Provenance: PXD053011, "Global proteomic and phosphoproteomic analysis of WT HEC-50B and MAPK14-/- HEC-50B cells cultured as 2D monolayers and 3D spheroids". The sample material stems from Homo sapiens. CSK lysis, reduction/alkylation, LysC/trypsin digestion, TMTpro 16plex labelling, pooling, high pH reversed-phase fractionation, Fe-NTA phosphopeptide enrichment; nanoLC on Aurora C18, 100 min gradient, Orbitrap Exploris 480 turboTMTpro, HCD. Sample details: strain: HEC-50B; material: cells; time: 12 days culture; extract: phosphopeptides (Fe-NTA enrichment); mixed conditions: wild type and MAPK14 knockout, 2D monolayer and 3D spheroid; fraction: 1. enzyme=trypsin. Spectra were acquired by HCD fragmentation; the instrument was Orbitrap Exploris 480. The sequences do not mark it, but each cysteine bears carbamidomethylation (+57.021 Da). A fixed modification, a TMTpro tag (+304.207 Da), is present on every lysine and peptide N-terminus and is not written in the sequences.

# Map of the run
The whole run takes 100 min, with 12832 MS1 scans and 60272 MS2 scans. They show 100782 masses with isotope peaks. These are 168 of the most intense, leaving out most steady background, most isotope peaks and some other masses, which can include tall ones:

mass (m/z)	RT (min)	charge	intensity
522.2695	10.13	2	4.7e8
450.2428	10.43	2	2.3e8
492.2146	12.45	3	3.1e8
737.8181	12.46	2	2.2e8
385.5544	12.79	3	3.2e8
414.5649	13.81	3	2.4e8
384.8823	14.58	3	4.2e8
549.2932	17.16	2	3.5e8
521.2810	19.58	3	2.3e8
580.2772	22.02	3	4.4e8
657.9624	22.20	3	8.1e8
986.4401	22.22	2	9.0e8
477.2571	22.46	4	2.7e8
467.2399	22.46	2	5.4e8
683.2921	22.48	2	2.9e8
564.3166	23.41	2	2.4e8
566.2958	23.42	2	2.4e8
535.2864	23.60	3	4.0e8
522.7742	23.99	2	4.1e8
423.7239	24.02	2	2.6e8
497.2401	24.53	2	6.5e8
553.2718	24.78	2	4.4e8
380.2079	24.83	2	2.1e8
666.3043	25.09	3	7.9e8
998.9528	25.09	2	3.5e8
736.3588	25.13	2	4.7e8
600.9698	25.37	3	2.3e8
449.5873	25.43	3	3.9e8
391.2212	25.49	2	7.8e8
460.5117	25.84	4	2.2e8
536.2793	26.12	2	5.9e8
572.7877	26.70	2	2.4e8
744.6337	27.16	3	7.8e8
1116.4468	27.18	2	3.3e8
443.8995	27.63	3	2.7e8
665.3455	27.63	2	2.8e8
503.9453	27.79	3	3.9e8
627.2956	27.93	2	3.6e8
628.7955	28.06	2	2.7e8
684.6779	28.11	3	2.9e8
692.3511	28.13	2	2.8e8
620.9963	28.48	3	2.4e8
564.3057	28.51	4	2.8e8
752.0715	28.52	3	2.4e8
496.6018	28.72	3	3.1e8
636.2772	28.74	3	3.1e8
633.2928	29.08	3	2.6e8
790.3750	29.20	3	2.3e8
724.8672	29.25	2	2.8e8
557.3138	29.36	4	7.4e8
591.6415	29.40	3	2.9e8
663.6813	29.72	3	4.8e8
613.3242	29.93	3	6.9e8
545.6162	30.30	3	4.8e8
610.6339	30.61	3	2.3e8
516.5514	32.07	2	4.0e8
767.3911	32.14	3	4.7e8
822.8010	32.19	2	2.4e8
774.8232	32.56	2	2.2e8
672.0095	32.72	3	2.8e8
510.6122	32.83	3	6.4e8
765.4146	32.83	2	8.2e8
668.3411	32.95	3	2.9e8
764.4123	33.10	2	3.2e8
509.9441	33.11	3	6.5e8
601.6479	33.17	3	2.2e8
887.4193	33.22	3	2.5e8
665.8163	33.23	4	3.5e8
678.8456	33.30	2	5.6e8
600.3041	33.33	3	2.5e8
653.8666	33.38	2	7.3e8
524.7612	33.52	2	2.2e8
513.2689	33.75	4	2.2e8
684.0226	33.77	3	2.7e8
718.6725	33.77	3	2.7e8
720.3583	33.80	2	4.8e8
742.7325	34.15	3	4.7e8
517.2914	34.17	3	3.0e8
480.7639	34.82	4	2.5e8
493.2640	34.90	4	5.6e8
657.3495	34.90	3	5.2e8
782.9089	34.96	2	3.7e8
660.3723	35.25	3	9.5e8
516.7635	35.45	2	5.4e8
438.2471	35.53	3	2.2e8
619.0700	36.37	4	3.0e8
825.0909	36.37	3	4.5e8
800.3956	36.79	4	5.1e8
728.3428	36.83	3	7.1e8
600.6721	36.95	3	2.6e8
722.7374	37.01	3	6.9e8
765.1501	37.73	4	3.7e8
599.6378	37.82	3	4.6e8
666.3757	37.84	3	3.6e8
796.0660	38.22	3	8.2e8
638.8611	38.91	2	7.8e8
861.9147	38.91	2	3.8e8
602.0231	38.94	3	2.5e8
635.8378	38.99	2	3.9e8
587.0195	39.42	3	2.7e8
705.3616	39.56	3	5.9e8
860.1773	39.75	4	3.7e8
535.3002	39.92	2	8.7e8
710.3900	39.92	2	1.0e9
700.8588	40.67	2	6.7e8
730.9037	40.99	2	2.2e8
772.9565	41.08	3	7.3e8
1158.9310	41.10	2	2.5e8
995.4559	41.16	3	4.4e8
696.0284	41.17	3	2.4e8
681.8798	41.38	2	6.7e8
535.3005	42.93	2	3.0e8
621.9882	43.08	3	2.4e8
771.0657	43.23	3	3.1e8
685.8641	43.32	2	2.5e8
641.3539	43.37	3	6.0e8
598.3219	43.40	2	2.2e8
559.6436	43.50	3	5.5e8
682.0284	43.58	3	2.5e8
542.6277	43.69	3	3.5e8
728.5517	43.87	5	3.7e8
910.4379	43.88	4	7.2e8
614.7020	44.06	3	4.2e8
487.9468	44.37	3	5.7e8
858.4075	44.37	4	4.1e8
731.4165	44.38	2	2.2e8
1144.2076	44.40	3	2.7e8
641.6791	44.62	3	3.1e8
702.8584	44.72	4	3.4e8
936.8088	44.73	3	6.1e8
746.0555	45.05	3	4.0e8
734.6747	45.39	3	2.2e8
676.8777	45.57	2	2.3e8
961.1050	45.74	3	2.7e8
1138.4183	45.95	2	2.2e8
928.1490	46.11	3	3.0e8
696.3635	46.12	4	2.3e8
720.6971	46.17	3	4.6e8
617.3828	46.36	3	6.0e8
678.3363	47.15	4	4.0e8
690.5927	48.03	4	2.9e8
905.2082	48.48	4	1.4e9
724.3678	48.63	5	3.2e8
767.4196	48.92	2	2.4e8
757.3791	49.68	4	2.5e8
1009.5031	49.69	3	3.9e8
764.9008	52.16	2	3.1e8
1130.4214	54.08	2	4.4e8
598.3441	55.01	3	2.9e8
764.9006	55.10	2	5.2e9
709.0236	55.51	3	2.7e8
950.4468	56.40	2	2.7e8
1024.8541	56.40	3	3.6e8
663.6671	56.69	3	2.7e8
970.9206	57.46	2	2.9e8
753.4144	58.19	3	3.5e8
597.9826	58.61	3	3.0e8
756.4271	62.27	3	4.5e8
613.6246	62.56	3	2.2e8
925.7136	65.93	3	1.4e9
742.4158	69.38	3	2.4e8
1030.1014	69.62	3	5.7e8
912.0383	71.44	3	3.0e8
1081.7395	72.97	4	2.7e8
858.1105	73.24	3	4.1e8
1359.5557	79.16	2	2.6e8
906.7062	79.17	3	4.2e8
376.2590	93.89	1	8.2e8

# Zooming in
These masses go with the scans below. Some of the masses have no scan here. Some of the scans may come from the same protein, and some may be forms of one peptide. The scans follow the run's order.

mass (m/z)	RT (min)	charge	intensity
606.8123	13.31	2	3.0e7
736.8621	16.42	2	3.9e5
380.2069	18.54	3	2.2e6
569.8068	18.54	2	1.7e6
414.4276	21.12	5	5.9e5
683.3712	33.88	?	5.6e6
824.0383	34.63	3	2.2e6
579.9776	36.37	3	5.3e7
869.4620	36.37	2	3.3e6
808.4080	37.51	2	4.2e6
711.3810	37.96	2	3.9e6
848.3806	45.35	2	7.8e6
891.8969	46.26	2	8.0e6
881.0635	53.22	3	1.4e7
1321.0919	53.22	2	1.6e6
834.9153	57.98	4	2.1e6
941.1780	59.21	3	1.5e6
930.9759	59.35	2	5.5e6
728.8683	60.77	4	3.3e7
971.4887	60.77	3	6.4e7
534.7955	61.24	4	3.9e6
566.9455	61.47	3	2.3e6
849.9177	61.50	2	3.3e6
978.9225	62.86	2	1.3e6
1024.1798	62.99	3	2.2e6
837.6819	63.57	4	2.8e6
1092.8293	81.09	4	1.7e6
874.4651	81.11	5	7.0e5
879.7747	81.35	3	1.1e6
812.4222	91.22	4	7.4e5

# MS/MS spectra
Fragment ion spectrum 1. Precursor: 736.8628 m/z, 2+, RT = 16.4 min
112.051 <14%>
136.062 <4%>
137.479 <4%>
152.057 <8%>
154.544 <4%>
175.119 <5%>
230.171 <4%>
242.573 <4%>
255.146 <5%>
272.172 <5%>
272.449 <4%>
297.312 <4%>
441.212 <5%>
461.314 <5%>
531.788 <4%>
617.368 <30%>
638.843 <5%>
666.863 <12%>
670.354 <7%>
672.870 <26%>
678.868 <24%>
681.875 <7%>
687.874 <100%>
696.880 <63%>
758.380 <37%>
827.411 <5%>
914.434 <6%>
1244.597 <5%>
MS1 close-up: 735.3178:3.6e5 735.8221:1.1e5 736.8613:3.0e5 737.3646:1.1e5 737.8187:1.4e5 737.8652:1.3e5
Peptide call: unknown

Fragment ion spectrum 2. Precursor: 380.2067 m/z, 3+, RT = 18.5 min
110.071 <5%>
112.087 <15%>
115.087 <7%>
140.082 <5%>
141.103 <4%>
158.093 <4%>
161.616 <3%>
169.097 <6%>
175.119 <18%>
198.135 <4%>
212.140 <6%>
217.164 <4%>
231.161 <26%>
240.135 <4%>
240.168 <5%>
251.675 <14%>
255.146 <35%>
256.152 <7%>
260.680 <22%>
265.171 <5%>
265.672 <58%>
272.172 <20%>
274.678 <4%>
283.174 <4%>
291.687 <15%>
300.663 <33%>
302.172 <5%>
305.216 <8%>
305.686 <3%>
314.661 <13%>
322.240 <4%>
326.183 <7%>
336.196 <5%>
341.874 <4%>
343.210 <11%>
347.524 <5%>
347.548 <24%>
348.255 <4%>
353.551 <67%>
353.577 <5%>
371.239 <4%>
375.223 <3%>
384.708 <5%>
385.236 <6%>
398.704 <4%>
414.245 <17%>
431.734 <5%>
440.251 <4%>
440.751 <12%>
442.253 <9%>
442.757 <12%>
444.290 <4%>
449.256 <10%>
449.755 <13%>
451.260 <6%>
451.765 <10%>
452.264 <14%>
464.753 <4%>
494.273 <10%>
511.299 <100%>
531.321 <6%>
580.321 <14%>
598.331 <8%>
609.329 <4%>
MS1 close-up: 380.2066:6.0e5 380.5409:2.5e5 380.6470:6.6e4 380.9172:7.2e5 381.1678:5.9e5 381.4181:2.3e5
Peptide call: RS(ph)PAAPR
Reliability: 0.99
Identified fragments: 511.299 is y5, 265.672 is b2-H3PO4++, 255.146 is y2-NH3, 231.161 is b1++, 347.548 is prec-H3PO4+++, 272.172 is y2, 175.119 is y1, 414.245 is y4, 112.087 is Imm-R-NH3, 580.321 is y6-H3PO4, 314.661 is b2++, 343.210 is y3, 494.273 is y5-NH3, 305.216 is whole tag, 256.152 is y5++, 326.183 is y3-NH3, 385.236 is b5-H3PO4++, 169.097 is internal PA, 240.135 is internal PAA, 158.093 is y1-NH3, 398.704 is b4++, 141.103 is internal PA-CO

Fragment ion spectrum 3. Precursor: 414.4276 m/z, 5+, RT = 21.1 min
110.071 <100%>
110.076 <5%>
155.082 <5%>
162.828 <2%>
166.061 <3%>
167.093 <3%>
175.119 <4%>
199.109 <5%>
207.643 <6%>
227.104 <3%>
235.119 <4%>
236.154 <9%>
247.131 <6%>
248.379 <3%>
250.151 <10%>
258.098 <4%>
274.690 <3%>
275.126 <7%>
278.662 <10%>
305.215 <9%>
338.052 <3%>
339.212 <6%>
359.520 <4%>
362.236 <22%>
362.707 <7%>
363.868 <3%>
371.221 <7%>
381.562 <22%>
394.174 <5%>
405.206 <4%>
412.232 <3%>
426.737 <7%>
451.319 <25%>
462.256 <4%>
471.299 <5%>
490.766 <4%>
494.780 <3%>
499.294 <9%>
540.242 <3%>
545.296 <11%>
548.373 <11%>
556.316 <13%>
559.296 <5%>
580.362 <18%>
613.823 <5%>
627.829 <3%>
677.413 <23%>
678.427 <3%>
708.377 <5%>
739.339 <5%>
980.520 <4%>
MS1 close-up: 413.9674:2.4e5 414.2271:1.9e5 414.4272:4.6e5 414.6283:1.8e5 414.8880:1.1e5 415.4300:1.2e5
Peptide call: GHGPAQAGHHHPEK
Reliability: 0.99
Identified fragments: 110.071 is Imm-H, 451.319 is y1, 677.413 is y3, 362.236 is b1, 580.362 is y2, 556.316 is b3, 250.151 is b2++, 278.662 is b3++, 499.294 is b2, 305.215 is whole tag, 275.126 is internal HH, 362.707 is b5++, 426.737 is b6++, 339.212 is y3++, 247.131 is internal HH-CO, 155.082 is internal GP, 199.109 is internal PE-CO, 559.296 is b9++, 708.377 is y10++, 471.299 is a2, 980.520 is b8, 462.256 is b7++, 490.766 is b8++, 235.119 is internal HP, 227.104 is internal PE, 627.829 is b10++

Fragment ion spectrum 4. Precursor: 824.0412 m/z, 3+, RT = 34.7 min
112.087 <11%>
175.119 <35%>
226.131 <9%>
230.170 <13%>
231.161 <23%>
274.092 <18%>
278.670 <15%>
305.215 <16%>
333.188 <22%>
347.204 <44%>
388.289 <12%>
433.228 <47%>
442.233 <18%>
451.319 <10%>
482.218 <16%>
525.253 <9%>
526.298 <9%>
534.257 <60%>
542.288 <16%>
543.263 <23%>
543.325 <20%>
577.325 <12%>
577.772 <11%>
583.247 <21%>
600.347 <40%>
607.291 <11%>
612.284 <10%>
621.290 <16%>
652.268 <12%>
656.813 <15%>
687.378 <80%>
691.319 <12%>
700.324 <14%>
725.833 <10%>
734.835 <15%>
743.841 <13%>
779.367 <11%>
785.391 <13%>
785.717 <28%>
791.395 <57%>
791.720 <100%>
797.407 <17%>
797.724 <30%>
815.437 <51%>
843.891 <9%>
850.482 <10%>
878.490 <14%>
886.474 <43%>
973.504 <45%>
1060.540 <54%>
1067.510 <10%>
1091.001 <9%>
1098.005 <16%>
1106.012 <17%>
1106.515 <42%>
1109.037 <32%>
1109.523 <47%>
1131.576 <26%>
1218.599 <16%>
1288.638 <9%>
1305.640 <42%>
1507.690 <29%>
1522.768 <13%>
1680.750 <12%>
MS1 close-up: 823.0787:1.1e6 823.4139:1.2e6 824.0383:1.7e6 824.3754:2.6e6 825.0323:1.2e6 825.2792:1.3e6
Peptide call: RYS(ph)GDSDSSASSAQSGPLGTR
Reliability: 0.99
Identified fragments: 687.378 is y7, 534.257 is b7-H3PO4++, 1060.540 is y11, 815.437 is y8, 433.228 is b5-H3PO4++, 973.504 is y10, 347.204 is b3-H3PO4++, 886.474 is y9, 1305.640 is y14, 600.347 is y6, 175.119 is y1, 1507.690 is y16, 1131.576 is y12, 231.161 is b1++, 333.188 is y3, 583.247 is b7++, 543.325 is y5, 621.290 is b9-H3PO4++, 482.218 is b5++, 305.215 is whole tag, 1218.599 is y13, 656.813 is b10-H3PO4++, 700.324 is b11-H3PO4++, 743.841 is b12-H3PO4++, 112.087 is Imm-R-NH3, 577.772 is b8-H3PO4++, 1067.510 is b7-H3PO4, 526.298 is y5-NH3

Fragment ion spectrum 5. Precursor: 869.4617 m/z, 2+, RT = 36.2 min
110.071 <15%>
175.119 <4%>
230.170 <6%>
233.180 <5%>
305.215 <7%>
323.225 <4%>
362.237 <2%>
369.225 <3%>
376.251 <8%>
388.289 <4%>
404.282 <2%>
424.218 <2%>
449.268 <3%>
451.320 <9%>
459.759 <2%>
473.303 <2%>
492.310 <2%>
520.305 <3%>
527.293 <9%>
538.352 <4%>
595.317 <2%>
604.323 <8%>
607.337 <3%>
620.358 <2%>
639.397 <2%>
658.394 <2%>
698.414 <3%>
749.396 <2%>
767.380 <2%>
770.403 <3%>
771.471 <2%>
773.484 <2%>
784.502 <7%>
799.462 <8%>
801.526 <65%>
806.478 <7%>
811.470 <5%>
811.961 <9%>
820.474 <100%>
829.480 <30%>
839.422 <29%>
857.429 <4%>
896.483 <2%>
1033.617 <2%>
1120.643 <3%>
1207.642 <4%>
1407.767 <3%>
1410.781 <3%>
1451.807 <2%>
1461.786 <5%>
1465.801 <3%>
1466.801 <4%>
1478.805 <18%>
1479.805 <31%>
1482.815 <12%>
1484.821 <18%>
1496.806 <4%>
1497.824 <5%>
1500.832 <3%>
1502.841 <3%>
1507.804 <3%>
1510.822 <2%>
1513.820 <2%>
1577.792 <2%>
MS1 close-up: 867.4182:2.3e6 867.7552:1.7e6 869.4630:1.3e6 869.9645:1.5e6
Peptide call: GSASYS(ph)PPRK
Reliability: 0.99
Identified fragments: 820.474 is prec-H3PO4++, 801.526 is y4, 839.422 is b6-H3PO4, 451.320 is y1, 305.215 is whole tag, 784.502 is y4-NH3, 770.403 is b5, 449.268 is b2, 520.305 is b3, 607.337 is b4, 1120.643 is y7-H3PO4, 595.317 is b9-H3PO4++, 492.310 is a3, 1033.617 is y6-H3PO4, 362.237 is b1

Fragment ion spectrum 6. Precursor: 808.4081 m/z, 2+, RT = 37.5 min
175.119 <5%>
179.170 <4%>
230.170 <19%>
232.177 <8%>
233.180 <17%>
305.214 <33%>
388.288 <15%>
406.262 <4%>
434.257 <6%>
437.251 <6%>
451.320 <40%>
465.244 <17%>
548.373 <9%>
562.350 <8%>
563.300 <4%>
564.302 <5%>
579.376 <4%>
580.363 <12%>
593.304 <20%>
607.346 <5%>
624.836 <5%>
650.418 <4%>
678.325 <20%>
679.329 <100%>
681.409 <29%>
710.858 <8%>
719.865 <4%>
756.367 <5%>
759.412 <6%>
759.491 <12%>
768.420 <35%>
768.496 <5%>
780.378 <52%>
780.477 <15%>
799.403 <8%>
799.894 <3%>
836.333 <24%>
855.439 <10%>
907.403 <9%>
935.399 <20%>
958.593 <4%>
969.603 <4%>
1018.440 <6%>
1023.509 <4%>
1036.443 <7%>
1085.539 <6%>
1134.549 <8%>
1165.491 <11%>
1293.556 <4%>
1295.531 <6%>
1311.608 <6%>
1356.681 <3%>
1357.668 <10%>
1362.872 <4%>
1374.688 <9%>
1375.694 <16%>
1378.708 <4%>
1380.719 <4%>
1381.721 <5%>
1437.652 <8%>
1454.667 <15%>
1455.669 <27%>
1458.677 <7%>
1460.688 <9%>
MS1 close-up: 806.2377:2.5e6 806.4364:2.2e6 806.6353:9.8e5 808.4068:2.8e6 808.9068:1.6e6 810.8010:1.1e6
Peptide call: CQY(ph)VTEK
Reliability: 0.99
Identified fragments: 451.320 is y1, 305.214 is whole tag, 681.409 is y3, 836.333 is b3, 935.399 is b4, 593.304 is b2, 465.244 is b1, 780.477 is y4, 580.363 is y2, 1165.491 is b6, 907.403 is a4, 1134.549 is y6-NH3, 562.350 is y2-H2O, 799.403 is prec-H2O++, 1036.443 is b5, 437.251 is a1, 1018.440 is b5-H2O, 759.412 is prec-H3PO4++, 1023.509 is y5, 799.894 is prec-NH3++

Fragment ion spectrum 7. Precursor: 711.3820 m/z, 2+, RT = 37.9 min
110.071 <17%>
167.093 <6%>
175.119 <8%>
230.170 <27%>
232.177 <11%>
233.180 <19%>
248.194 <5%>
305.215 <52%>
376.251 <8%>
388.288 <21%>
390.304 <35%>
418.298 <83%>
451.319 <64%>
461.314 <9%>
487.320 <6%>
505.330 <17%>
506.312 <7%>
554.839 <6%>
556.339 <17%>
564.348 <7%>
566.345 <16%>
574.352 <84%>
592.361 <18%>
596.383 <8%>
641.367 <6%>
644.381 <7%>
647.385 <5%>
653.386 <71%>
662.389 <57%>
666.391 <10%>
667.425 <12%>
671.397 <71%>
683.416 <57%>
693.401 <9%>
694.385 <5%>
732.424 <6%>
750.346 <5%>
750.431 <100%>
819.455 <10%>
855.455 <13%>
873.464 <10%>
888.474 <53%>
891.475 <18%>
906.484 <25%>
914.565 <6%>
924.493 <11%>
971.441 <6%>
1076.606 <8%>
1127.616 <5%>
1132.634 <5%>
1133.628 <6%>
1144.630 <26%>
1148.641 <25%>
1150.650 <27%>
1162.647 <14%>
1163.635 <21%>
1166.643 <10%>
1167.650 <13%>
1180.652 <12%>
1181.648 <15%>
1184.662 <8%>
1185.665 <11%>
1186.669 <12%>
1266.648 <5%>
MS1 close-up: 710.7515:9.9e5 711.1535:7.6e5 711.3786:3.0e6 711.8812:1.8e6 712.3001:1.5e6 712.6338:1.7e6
Peptide call: ISS(ph)PSDK
Reliability: 0.98
Identified fragments: 750.431 is y4, 574.352 is b3-H3PO4, 418.298 is b1, 451.319 is y1, 662.389 is prec-H3PO4++, 305.215 is whole tag, 390.304 is a1, 906.484 is y6-H3PO4, 505.330 is b2, 566.345 is y2, 873.464 is b6-H3PO4, 819.455 is y5-H3PO4, 971.441 is b6, 732.424 is y4-H2O, 487.320 is b2-H2O

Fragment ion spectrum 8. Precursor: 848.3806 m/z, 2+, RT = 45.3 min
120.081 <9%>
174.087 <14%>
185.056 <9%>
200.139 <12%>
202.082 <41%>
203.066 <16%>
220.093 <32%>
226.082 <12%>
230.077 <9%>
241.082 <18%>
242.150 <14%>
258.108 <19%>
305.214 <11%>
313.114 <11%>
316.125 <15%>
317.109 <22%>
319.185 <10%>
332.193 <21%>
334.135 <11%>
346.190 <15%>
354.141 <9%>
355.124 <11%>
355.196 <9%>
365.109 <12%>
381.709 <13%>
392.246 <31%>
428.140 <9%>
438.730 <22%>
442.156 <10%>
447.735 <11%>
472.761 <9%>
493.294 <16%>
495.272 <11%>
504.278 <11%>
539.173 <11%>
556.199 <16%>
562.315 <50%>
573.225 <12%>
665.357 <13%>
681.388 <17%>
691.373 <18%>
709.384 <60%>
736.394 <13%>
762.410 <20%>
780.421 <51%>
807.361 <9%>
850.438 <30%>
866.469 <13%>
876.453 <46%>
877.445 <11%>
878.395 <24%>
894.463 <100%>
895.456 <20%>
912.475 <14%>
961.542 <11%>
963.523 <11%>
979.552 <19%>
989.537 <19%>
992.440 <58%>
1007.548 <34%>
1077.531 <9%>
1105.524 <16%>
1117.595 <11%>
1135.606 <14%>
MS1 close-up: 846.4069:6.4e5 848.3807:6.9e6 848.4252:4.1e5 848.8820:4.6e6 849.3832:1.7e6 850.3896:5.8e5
Peptide call: STS(ph)FANIQENSN
Reliability: 0.98
Identified fragments: 894.463 is b6-H3PO4, 709.384 is b4-H3PO4, 992.440 is b6, 780.421 is b5-H3PO4, 562.315 is b3-H3PO4, 202.082 is y2-H2O, 1007.548 is b7-H3PO4, 220.093 is y2, 392.246 is b1, 878.395 is b5, 317.109 is y3-NH3, 258.108 is internal QE, 1105.524 is b7, 203.066 is y2-NH3, 493.294 is b2, 316.125 is y3-H2O, 1135.606 is b8-H3PO4, 242.150 is internal IQ, 573.225 is y5-H2O, 334.135 is y3, 305.214 is whole tag, 120.081 is Imm-F, 1077.531 is a7, 807.361 is b4

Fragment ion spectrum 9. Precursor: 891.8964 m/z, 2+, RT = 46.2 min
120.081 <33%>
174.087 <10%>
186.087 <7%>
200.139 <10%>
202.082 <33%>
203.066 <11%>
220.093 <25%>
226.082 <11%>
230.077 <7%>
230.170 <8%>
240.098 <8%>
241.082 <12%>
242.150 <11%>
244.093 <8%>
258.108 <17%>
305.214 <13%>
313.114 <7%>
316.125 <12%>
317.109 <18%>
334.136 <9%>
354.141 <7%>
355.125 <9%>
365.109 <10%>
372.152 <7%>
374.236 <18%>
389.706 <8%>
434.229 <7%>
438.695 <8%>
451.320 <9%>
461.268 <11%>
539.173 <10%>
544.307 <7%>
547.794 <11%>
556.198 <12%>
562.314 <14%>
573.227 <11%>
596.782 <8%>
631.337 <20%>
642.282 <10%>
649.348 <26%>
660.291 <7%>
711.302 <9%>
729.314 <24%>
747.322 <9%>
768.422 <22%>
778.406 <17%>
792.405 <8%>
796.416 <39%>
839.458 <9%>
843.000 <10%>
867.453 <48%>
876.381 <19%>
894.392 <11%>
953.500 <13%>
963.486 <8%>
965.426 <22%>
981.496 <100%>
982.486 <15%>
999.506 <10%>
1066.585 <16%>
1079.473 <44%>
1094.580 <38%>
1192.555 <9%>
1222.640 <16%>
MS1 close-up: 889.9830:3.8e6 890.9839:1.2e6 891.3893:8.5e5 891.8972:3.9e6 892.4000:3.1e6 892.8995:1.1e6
Against scan 8, this peptide measures about 87.03 Da heavier. The peaks in common include scan 8's y2 and y3. Shifted by that mass: scan 8's b4 to 894.392 (b5 here), b5 to 965.426 (b6 here), b6 to 1079.473 (b7 here), b7 to 1192.555 (b8 here).
Peptide call: S(ph)STSFANIQENSN
Reliability: 0.85
Runners-up: SS(ph)TSFANIQENSN - 0.15
The fragments leave the site open.
Identified fragments (top candidate): 981.496 is b7-H3PO4, 867.453 is b6-H3PO4, 1079.473 is b7, 796.416 is b5-H3PO4, 1094.580 is b8-H3PO4, 202.082 is y2-H2O, 120.081 is Imm-F, 649.348 is b4-H3PO4, 220.093 is y2, 729.314 is b4-H2O, 965.426 is b6, 876.381 is b5-H2O, 317.109 is y3-NH3, 258.108 is internal QE, 1222.640 is b9-H3PO4, 562.314 is b3-H3PO4, 305.214 is whole tag, 316.125 is y3-H2O, 461.268 is b2-H3PO4, 573.227 is y5-H2O, 894.392 is b5, 226.082 is internal EN-H2O, 203.066 is y2-NH3, 242.150 is internal IQ, 642.282 is b3-H2O, 1192.555 is b8, 747.322 is b4, 334.136 is y3, 240.098 is internal QE-H2O, 244.093 is internal EN, 372.152 is internal QEN, 354.141 is internal QEN-H2O, 660.291 is b3, 186.087 is internal AN

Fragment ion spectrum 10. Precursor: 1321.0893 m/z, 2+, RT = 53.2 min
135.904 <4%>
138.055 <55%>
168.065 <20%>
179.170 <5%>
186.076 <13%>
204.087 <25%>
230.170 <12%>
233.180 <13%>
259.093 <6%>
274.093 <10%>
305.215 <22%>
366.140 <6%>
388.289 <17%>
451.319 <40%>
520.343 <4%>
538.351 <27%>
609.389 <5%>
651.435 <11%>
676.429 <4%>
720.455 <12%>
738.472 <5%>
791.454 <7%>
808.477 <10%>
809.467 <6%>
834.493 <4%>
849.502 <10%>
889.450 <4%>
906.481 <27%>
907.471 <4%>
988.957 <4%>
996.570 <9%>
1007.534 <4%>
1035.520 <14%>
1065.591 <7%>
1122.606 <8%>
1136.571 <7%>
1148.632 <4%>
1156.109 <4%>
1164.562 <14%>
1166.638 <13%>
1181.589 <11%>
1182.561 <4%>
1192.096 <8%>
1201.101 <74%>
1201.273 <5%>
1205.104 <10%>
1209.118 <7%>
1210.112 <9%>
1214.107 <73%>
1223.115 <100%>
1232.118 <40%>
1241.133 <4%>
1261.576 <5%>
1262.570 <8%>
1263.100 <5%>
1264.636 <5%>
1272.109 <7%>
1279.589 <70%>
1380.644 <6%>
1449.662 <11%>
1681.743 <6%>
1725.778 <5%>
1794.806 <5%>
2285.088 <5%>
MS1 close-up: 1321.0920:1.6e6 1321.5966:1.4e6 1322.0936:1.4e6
Peptide call: GLCRDEEDTS(ph)FES(ph)LSK
Reliability: 0.95
Runners-up: GLCRDEEDT(ph)SFES(ph)LSK - 0.05
The fragments leave the site open.
Identified fragments (top candidate): 1279.589 is b8, 451.319 is y1, 538.351 is y2, 906.481 is b5, 305.215 is whole tag, 1164.562 is b7, 1035.520 is b6, 720.455 is y4-H3PO4, 1449.662 is b10-H3PO4, 651.435 is y3, 849.502 is y5-H3PO4, 996.570 is y6-H3PO4, 1262.570 is b8-NH3, 1136.571 is a7, 1272.109 is prec-H3PO4++, 791.454 is b4, 1380.644 is b9, 1725.778 is b12-H3PO4, 1261.576 is b8-H2O, 889.450 is b5-NH3, 520.343 is y2-H2O

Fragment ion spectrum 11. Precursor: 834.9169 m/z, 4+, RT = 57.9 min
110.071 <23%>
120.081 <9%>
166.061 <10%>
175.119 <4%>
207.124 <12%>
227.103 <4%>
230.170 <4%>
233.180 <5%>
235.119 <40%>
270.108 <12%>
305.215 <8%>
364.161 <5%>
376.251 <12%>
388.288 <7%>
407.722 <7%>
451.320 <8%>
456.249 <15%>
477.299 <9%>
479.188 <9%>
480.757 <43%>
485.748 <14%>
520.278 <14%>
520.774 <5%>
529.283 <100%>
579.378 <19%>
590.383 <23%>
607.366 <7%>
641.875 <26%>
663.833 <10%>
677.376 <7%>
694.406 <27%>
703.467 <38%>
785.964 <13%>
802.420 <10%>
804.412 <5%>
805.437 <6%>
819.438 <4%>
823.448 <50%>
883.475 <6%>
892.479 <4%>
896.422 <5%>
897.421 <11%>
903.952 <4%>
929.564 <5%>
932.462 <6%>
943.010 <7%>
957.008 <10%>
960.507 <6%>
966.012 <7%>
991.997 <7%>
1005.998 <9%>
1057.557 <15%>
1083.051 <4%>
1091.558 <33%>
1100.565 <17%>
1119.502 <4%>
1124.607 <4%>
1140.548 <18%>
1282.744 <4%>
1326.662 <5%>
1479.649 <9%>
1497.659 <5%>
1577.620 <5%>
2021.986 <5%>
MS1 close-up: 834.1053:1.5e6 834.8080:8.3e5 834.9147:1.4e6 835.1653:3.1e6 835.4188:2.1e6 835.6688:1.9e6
Peptide call: ATLLPEAGRS(ph)PEEAGFPGDPHEDKQ
Reliability: 0.99
Identified fragments: 529.283 is y6++, 823.448 is y4, 480.757 is y5++, 235.119 is internal PH, 703.467 is b4, 1091.558 is b19-H3PO4++, 694.406 is y3, 641.875 is b10-H3PO4++, 590.383 is b3, 110.071 is Imm-H, 579.378 is y2, 1140.548 is b19++, 1057.557 is y6, 520.278 is y6-H2O++, 270.108 is internal PGD, 376.251 is b1, 207.124 is internal PH-CO, 663.833 is y9++, 957.008 is b16-H3PO4++, 477.299 is b2, 120.081 is Imm-F, 479.188 is internal DPHE, 1005.998 is b16++, 305.215 is whole tag, 677.376 is y3-NH3, 607.366 is b9++, 960.507 is y5, 805.437 is y4-H2O, 932.462 is b15++, 883.475 is b15-H3PO4++, 929.564 is b6, 520.774 is y6-NH3++, 364.161 is internal PHE, 1326.662 is y9, 1282.744 is b10-H3PO4, 819.438 is b13-H3PO4++, 903.952 is b14++, 227.103 is internal PE

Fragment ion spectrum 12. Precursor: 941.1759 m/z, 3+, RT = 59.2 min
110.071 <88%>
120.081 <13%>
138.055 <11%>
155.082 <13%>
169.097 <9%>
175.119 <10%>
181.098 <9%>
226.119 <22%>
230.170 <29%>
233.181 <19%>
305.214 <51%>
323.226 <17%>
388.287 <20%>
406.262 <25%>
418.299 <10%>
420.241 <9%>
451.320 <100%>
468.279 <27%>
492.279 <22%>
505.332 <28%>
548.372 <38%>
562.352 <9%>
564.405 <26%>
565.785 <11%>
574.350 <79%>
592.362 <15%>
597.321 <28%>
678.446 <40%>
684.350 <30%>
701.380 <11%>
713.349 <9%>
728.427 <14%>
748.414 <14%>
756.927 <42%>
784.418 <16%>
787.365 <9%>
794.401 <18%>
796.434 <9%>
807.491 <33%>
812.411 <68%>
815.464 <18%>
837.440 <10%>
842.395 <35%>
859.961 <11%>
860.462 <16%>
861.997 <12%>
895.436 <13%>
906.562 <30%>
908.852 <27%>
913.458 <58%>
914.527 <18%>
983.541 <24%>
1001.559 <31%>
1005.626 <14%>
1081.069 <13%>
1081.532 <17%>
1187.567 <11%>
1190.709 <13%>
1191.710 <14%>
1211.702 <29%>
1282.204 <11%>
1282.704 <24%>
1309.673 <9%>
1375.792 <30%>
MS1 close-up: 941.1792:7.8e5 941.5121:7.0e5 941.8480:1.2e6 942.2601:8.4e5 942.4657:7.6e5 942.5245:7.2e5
Peptide call: TVS(ph)PGSVSPIHGQGQVVENLK
Reliability: 0.80
Runners-up: TVSPGS(ph)VSPIHGQGQVVENLK - 0.15
The fragments leave the site open.
Identified fragments (top candidate): 451.320 is y1, 110.071 is Imm-H, 574.350 is b3-H3PO4, 305.214 is whole tag, 756.927 is y11++, 678.446 is y3, 807.491 is y4, 1001.559 is b8-H3PO4, 906.562 is y5, 1375.792 is y10, 1211.702 is b10-H3PO4, 505.332 is b2, 564.405 is y2, 406.262 is b1, 914.527 is b7-H3PO4, 815.464 is b6-H3PO4, 1081.532 is b8-H2O, 860.462 is b15-H3PO4++ iso1, 748.414 is y11-NH3++, 728.427 is b5-H3PO4, 1005.626 is y6, 1191.710 is y8 iso1, 1190.709 is y8, 155.082 is internal PG, 861.997 is y13++, 859.961 is b15-H3PO4++, 1309.673 is b10

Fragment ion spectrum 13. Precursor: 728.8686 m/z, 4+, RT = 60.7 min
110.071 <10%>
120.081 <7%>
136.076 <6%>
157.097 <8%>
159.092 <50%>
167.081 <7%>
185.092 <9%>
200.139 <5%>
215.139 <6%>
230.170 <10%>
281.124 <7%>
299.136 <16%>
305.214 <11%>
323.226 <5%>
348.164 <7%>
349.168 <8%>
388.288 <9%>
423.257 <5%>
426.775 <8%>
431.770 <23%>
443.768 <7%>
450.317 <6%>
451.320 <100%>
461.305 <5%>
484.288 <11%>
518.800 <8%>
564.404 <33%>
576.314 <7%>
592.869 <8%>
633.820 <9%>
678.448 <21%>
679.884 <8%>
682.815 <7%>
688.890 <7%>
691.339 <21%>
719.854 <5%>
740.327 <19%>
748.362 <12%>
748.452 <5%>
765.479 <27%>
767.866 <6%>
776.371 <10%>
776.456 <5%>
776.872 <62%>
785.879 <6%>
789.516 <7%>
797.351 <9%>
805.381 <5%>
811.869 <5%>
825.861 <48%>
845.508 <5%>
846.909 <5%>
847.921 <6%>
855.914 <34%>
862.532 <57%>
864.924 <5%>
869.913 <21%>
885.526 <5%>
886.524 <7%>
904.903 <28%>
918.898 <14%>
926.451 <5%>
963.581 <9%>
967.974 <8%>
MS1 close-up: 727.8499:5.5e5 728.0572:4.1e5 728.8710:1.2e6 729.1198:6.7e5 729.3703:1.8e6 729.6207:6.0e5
Peptide call: KDDS(ph)DDDGGGWITPSNIK
Reliability: 0.99
Identified fragments: 451.320 is y1, 776.872 is b10-H3PO4++, 862.532 is y5, 159.092 is Imm-W, 825.861 is b10++, 564.404 is y2, 765.479 is y4, 431.770 is y5++, 678.448 is y3, 869.913 is b11-H3PO4++, 691.339 is b7-H3PO4++, 740.327 is b7++, 299.136 is internal PSN, 918.898 is b11++, 748.362 is b9-H3PO4++, 484.288 is b3++, 305.214 is whole tag, 963.581 is y6, 633.820 is b6-H3PO4++, 185.092 is internal PS, 797.351 is b9++, 426.775 is b2++, 518.800 is b4-H3PO4++, 157.097 is internal PS-CO, 682.815 is b6++, 167.081 is internal PS-H2O, 688.890 is y10++, 576.314 is b5-H3PO4++, 281.124 is internal PSN-H2O, 215.139 is internal IT, 845.508 is y5-NH3, 719.854 is b8-H3PO4++, 423.257 is y5-NH3++, 926.451 is b12-H3PO4++, 748.452 is y4-NH3

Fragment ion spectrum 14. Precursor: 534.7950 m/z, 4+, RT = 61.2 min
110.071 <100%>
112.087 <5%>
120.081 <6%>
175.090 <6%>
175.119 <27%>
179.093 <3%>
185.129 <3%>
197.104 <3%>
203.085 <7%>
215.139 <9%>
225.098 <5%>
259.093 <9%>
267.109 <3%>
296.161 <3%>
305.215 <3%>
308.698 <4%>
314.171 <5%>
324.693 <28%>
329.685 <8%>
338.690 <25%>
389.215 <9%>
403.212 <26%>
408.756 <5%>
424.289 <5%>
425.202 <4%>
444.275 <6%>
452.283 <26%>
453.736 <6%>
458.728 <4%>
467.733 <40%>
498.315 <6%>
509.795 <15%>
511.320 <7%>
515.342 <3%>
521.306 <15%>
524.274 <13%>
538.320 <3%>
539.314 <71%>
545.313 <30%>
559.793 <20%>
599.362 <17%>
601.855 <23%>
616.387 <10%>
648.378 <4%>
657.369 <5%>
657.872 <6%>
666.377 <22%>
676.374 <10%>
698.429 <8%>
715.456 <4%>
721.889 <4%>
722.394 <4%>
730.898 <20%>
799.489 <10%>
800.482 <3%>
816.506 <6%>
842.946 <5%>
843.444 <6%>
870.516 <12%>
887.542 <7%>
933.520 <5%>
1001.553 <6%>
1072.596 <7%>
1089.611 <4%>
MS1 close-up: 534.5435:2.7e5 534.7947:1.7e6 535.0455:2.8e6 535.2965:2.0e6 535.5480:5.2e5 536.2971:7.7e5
Peptide call: FSHEEIAMATVTALRR
Reliability: 0.99
Identified fragments: 110.071 is Imm-H, 539.314 is b2, 467.733 is b5++, 545.313 is y10++, 175.119 is y1, 452.283 is b1, 403.212 is b4++, 338.690 is b3++, 601.855 is y11++, 666.377 is y12++, 559.793 is b7++, 730.898 is y13++, 599.362 is y5-NH3, 509.795 is y9++, 521.306 is b2-H2O, 524.274 is b6++, 870.516 is y8-NH3, 616.387 is y5, 676.374 is b3, 259.093 is internal EE, 329.685 is b3-H2O++, 698.429 is y6-NH3, 203.085 is internal AM, 887.542 is y8, 511.320 is a2, 1072.596 is y10-NH3, 498.315 is y4-NH3, 444.275 is y8++, 816.506 is y7, 1001.553 is y9-NH3, 843.444 is y15++ iso1, 175.090 is internal AM-CO, 120.081 is Imm-F, 657.872 is y12-H2O++ iso1, 408.756 is y7++, 225.098 is internal SH, 424.289 is a1, 112.087 is Imm-R-NH3, 657.369 is y12-H2O++, 842.946 is y15++, 314.171 is internal EIA, 722.394 is y13-H2O++ iso1, 1089.611 is y10, 721.889 is y13-H2O++, 648.378 is a3, 308.698 is y5++, 715.456 is y6, 458.728 is b5-H2O++, 305.215 is whole tag, 515.342 is y4, 185.129 is internal IA, 296.161 is internal EIA-H2O, 197.104 is internal SH-CO, 267.109 is internal HE

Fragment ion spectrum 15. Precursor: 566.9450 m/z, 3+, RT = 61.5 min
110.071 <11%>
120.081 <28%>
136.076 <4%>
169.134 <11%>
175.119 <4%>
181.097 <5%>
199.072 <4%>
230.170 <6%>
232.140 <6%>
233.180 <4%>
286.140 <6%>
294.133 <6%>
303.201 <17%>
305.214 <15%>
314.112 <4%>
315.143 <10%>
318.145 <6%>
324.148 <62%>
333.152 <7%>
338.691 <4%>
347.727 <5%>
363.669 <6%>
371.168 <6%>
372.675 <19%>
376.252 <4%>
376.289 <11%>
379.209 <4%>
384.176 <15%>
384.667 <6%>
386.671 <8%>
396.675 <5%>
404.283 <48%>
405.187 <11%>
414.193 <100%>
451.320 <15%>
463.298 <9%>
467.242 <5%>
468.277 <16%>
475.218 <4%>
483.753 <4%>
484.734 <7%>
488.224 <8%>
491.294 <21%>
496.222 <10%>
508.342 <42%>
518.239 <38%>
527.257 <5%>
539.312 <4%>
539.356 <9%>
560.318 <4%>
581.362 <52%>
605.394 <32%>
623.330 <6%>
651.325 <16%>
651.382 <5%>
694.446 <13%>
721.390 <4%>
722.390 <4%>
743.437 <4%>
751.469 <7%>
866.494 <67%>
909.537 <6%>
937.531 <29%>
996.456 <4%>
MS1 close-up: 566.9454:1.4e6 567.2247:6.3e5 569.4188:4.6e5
Peptide call: WCFS(ph)EPGK
Reliability: 0.98
Identified fragments: 508.342 is y2, 605.394 is y3, 120.081 is Imm-F, 491.294 is b1, 303.201 is y3++, 651.325 is b2, 451.320 is y1, 305.214 is whole tag, 463.298 is a1, 623.330 is a2, 996.456 is b5-H3PO4

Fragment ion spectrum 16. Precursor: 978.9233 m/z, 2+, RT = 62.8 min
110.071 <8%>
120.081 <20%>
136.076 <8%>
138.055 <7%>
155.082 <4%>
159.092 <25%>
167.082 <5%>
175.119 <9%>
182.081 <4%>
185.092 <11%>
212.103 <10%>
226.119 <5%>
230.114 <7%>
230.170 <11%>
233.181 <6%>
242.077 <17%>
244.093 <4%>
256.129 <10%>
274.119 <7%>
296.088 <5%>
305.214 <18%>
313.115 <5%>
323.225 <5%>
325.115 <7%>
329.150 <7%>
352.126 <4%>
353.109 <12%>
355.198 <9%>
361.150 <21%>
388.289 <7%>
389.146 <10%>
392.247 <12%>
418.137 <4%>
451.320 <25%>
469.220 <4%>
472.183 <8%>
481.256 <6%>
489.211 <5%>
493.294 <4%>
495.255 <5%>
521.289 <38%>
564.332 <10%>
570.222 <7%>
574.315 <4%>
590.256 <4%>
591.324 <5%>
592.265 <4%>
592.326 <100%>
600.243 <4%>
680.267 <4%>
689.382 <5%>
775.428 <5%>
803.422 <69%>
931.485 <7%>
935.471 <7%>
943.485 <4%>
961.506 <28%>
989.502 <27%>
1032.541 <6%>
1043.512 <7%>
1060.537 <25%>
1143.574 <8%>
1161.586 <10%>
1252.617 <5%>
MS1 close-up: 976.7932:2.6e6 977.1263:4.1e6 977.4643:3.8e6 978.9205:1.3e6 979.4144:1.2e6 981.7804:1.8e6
Peptide call: SEAPNWATQDS(ph)GFY
Reliability: 0.98
Identified fragments: 592.326 is b3, 803.422 is b5, 521.289 is b2, 961.506 is a6, 989.502 is b6, 1060.537 is b7, 159.092 is Imm-W, 120.081 is Imm-F, 305.214 is whole tag, 392.247 is b1, 564.332 is a3, 212.103 is internal PN, 1161.586 is b8, 136.076 is Imm-Y, 1143.574 is b8-H2O, 1043.512 is b7-NH3, 570.222 is y5-H3PO4, 329.150 is y2, 230.114 is internal TQ, 1032.541 is a7, 775.428 is a5, 689.382 is b4, 493.294 is a2, 574.315 is b3-H2O, 244.093 is internal QD, 182.081 is y1, 469.220 is internal APNW

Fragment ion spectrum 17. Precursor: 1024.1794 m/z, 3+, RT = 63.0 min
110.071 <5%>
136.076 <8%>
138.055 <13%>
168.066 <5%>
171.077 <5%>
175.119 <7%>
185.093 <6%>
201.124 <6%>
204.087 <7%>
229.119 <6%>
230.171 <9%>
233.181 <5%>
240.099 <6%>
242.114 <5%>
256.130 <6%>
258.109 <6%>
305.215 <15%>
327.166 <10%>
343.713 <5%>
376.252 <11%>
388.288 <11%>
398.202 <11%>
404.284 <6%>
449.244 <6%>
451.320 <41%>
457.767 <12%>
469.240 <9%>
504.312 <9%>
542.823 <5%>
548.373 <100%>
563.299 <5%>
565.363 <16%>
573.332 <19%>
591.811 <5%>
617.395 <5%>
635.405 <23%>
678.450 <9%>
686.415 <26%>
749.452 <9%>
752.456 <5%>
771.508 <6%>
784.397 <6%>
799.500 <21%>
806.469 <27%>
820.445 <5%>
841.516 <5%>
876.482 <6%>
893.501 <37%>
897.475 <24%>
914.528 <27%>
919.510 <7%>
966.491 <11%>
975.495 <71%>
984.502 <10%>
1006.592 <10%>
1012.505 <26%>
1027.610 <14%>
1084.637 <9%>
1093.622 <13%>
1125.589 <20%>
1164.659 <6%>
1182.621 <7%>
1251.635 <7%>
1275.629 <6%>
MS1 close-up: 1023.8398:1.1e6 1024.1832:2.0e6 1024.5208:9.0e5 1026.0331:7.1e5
Peptide call: AQS(ph)LIDLGSSSSTSSTASLSGNSPK
Reliability: 0.90
Identified fragments: 548.373 is y2, 451.320 is y1, 893.501 is y6, 806.469 is y5, 914.528 is b6-H3PO4, 1012.505 is b6, 686.415 is b4-H3PO4, 897.475 is b5, 635.405 is y3, 799.500 is b5-H3PO4, 1125.589 is b7, 573.332 is b3-H3PO4, 305.215 is whole tag, 1027.610 is b7-H3PO4, 1093.622 is y8, 376.252 is b1, 1006.592 is y7, 749.452 is y4, 1084.637 is b8-H3PO4, 504.312 is b2, 1182.621 is b8, 1251.635 is b9-H2O, 185.093 is internal SP, 784.397 is b4, 876.482 is y6-NH3, 1164.659 is y9, 229.119 is internal ID, 201.124 is internal SL, 617.395 is y3-H2O

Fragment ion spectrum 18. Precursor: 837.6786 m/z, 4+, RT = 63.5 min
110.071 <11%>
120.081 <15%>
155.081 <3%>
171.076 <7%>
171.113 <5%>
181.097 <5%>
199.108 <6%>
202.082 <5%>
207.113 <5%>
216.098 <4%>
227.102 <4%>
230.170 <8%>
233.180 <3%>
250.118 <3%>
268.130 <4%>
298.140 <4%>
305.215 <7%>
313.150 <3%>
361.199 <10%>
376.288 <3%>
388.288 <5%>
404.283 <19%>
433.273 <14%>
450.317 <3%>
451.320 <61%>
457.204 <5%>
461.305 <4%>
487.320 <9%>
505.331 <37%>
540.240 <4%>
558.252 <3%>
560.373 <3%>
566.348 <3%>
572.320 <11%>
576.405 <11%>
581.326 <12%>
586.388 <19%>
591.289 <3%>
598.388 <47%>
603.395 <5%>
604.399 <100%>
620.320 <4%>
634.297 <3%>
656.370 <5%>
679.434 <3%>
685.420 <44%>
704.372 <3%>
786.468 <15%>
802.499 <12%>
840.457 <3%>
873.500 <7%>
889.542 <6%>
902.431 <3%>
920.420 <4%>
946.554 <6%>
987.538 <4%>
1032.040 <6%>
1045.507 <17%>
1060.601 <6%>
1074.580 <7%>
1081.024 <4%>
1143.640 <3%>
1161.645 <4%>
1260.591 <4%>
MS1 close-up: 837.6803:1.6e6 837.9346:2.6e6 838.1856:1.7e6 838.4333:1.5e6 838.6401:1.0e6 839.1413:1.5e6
Peptide call: VTVPTSGNTIES(ph)PLHENISNSTSFK
Reliability: 0.98
Identified fragments: 604.399 is b3, 451.320 is y1, 598.388 is y2, 685.420 is y3, 505.331 is b2, 404.283 is b1, 586.388 is b3-H2O, 786.468 is y4, 120.081 is Imm-F, 802.499 is b5, 110.071 is Imm-H, 576.405 is a3, 487.320 is b2-H2O, 305.215 is whole tag, 873.500 is y5, 1074.580 is y7, 946.554 is b7, 1060.601 is b8, 199.108 is internal PT, 1032.040 is b17-H3PO4++, 457.204 is internal PTSGN, 171.113 is internal PT-CO, 202.082 is internal SN, 181.097 is internal PT-H2O, 216.098 is internal NT, 1081.024 is b17++, 987.538 is y6, 1161.645 is b9, 376.288 is a1, 704.372 is internal PLHENI, 591.289 is internal PLHEN, 1143.640 is b9-H2O, 558.252 is internal PTSGNT

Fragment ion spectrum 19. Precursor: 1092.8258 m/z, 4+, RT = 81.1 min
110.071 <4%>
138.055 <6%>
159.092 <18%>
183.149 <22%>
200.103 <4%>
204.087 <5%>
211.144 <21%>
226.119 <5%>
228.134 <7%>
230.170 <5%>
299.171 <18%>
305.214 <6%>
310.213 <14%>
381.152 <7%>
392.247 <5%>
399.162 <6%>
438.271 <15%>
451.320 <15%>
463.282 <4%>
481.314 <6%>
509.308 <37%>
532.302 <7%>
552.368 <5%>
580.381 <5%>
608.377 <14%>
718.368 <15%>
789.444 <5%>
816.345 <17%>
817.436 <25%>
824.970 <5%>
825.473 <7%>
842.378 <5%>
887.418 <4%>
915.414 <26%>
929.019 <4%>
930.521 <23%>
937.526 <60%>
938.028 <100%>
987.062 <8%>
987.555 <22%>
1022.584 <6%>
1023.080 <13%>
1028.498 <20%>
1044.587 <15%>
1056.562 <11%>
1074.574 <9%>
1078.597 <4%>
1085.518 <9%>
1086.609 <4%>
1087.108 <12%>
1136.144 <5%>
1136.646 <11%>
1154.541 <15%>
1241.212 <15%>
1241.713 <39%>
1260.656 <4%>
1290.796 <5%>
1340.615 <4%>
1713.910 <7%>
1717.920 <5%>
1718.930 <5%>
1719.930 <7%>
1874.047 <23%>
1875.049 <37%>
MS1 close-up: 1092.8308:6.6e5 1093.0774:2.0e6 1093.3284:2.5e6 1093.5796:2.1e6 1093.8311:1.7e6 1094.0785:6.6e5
Peptide call: SAS(ph)GEVLGSWGGSGGTIPIVQAVPQGAETPRPLFQTK
Reliability: 0.98
Identified fragments: 938.028 is y14++ iso1, 937.526 is y14++, 1241.713 is y20++ iso1, 1875.049 is y14 iso1, 509.308 is internal PIVQA, 915.414 is b6, 817.436 is b6-H3PO4, 1874.047 is y14, 930.521 is b7-H3PO4, 183.149 is internal IP-CO, 211.144 is internal IP, 1028.498 is b7, 299.171 is internal VQA, 159.092 is Imm-W, 816.345 is b5, 718.368 is b5-H3PO4, 451.320 is y1, 1241.212 is y20++, 438.271 is internal PIVQ, 1154.541 is b9-H2O, 608.377 is internal PIVQAV, 310.213 is internal PIV, 1023.080 is y16++ iso1, 1136.646 is y18++ iso1, 1085.518 is b8, 1074.574 is b9-H3PO4, 987.062 is y15++, 228.134 is internal VQ, 532.302 is b3-H3PO4, 825.473 is y12++ iso1, 305.214 is whole tag, 1022.584 is y16++, 1718.930 is y31-NH3++, 824.970 is y12++, 552.368 is y2, 1290.796 is y8, 392.247 is b1, 226.119 is internal PQ, 1136.144 is y18++, 463.282 is b2, 1340.615 is b10-H2O, 200.103 is internal QA, 929.019 is y14-NH3++, 1260.656 is b10-H3PO4, 887.418 is a6, 1086.609 is y17++

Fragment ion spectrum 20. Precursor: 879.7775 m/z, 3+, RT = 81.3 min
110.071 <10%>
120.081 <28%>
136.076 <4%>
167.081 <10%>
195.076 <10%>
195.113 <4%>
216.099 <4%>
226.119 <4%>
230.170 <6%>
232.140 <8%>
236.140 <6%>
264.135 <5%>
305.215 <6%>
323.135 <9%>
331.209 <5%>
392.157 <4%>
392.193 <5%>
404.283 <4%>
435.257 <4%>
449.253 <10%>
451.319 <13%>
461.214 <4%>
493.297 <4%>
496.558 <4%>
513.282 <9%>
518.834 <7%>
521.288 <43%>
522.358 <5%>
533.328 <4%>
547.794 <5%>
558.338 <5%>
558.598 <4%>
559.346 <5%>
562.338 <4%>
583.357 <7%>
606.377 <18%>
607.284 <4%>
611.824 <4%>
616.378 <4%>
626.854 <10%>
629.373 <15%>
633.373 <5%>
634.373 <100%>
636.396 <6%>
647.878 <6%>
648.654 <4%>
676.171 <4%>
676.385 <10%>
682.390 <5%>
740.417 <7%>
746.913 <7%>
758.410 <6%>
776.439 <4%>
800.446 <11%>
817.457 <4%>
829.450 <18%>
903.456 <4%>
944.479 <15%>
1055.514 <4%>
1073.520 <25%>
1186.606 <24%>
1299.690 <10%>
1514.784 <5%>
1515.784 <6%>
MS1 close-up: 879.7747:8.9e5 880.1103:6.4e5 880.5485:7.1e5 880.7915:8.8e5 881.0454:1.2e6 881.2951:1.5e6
Peptide call: SEIPS(ph)PQSQLLEDAEANLVGR
Reliability: 0.99
Identified fragments: 634.373 is b3, 521.288 is b2, 1073.520 is y10, 1186.606 is y11, 829.450 is y8, 606.377 is a3, 944.479 is y9, 629.373 is y6, 800.446 is b5-H3PO4, 1299.690 is y12, 232.140 is y2, 758.410 is y7, 305.215 is whole tag, 1515.784 is y14 iso1, 1514.784 is y14, 558.338 is y5, 331.209 is y3, 226.119 is internal PQ, 216.099 is internal QS, 493.297 is a2, 1055.514 is y10-H2O

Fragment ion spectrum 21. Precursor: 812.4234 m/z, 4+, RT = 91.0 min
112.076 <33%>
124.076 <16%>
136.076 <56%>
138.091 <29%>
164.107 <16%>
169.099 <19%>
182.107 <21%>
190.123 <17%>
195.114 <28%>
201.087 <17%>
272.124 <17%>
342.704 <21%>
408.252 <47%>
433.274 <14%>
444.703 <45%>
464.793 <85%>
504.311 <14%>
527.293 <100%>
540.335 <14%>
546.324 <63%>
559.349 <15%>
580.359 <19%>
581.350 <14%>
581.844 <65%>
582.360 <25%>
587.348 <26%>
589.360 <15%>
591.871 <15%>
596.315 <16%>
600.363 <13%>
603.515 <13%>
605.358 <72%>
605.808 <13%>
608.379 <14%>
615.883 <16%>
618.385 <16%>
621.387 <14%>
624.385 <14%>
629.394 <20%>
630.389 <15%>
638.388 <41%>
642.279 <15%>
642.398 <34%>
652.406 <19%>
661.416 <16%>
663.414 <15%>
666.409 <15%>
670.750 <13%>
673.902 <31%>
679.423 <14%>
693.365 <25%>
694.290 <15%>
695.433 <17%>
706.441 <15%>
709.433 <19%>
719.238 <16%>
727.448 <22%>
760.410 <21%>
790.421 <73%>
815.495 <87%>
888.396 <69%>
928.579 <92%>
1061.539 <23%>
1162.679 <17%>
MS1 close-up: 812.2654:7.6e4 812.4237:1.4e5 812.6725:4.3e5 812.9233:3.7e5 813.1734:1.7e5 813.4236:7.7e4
Peptide call: QATPLLYALAAEAEAAAQAAEPPS(ph)PPASR
Reliability: 0.90
Identified fragments: 527.293 is y5, 928.579 is b6, 815.495 is b5, 790.421 is y8-H3PO4, 605.358 is b3, 888.396 is y8, 136.076 is Imm-Y, 444.703 is y8++, 195.114 is internal PP, 587.348 is b3-H2O, 693.365 is y7-H3PO4, 1061.539 is y11-H3PO4, 1162.679 is b8, 272.124 is internal AAE, 201.087 is internal AE, 596.315 is y6-H3PO4, 694.290 is y6, 504.311 is b2, 433.274 is b1

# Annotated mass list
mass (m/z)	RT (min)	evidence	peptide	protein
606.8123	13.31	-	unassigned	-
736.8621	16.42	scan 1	unassigned	-
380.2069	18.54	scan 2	RS(ph)PAAPR	GAS2L1
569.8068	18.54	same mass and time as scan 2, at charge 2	RS(ph)PAAPR	GAS2L1
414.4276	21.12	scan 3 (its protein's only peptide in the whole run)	GHGPAQAGHHHPEK	HOXC4 (rests on one peptide)
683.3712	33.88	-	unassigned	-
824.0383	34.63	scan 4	RYS(ph)GDSDSSASSAQSGPLGTR	GAS2L1
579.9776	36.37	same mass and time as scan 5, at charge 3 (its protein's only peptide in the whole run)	GSASYS(ph)PPRK	POLR1D (rests on one peptide)
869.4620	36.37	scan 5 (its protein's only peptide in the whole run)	GSASYS(ph)PPRK	POLR1D (rests on one peptide)
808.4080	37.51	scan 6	CQY(ph)VTEK	ALDOA (or a close relative)
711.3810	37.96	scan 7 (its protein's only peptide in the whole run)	ISS(ph)PSDK	NSD2 (or a close relative) (rests on one peptide)
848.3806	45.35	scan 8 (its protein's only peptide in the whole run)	STS(ph)FANIQENSN	OSTM1 (rests on one peptide)
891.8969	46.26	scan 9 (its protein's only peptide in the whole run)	S(ph)STSFANIQENSN (site uncertain)	OSTM1 (rests on one peptide)
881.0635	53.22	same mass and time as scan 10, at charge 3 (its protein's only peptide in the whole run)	GLCRDEEDTS(ph)FES(ph)LSK (site uncertain)	TANK (rests on one peptide)
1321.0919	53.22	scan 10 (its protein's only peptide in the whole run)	GLCRDEEDTS(ph)FES(ph)LSK (site uncertain)	TANK (rests on one peptide)
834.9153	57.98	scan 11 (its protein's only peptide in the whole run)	ATLLPEAGRS(ph)PEEAGFPGDPHEDKQ	PRR15 (rests on one peptide)
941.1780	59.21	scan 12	TVS(ph)PGSVSPIHGQGQVVENLK (site uncertain)	ITSN2
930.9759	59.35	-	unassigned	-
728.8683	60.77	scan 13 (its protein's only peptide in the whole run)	KDDS(ph)DDDGGGWITPSNIK	NOB1 (rests on one peptide)
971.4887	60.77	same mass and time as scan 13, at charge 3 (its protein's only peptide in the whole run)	KDDS(ph)DDDGGGWITPSNIK	NOB1 (rests on one peptide)
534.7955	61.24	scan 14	FSHEEIAMATVTALRR	ALDOA
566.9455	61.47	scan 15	WCFS(ph)EPGK	SHROOM1
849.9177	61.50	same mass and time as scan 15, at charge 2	WCFS(ph)EPGK	SHROOM1
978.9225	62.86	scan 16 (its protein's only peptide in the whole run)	SEAPNWATQDS(ph)GFY	EIF3E (rests on one peptide)
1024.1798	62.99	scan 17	AQS(ph)LIDLGSSSSTSSTASLSGNSPK	ITSN2
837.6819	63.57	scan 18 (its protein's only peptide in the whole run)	VTVPTSGNTIES(ph)PLHENISNSTSFK	AGGF1 (rests on one peptide)
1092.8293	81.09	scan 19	SAS(ph)GEVLGSWGGSGGTIPIVQAVPQGAETPRPLFQTK	SHROOM1
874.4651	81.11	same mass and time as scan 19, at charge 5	SAS(ph)GEVLGSWGGSGGTIPIVQAVPQGAETPRPLFQTK	SHROOM1
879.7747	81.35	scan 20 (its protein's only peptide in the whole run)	SEIPS(ph)PQSQLLEDAEANLVGR	PPP1R9A (rests on one peptide)
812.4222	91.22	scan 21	QATPLLYALAAEAEAAAQAAEPPS(ph)PPASR	SHROOM1

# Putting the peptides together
- Scans 2 and 4: 2 peptides of GAS2-like protein 1 (GAS2L1, Q99501). These scans cover residues 350-370 and 478-484 of its 681 residues.
- Scans 6 and 14: 2 peptides of Fructose-bisphosphate aldolase A (ALDOA, P04075). These scans cover residues 202-208 and 244-259 of its 364 residues. 1 of the peptides could also come from a close relative.
- Scans 8 and 9: 2 peptides of Osteopetrosis-associated transmembrane protein 1 (OSTM1, Q86WC4). These scans cover residues 322-334 of its 334 residues.
- Scans 12 and 17: 2 peptides of Intersectin-2 (ITSN2, Q9NZM3). These scans cover residues 208-232 and 882-902 of its 1697 residues.
- Scans 15, 19 and 21: 3 peptides of Protein Shroom1 (SHROOM1, Q2M3G4). These scans cover residues 110-138, 221-228 and 306-342 of its 852 residues.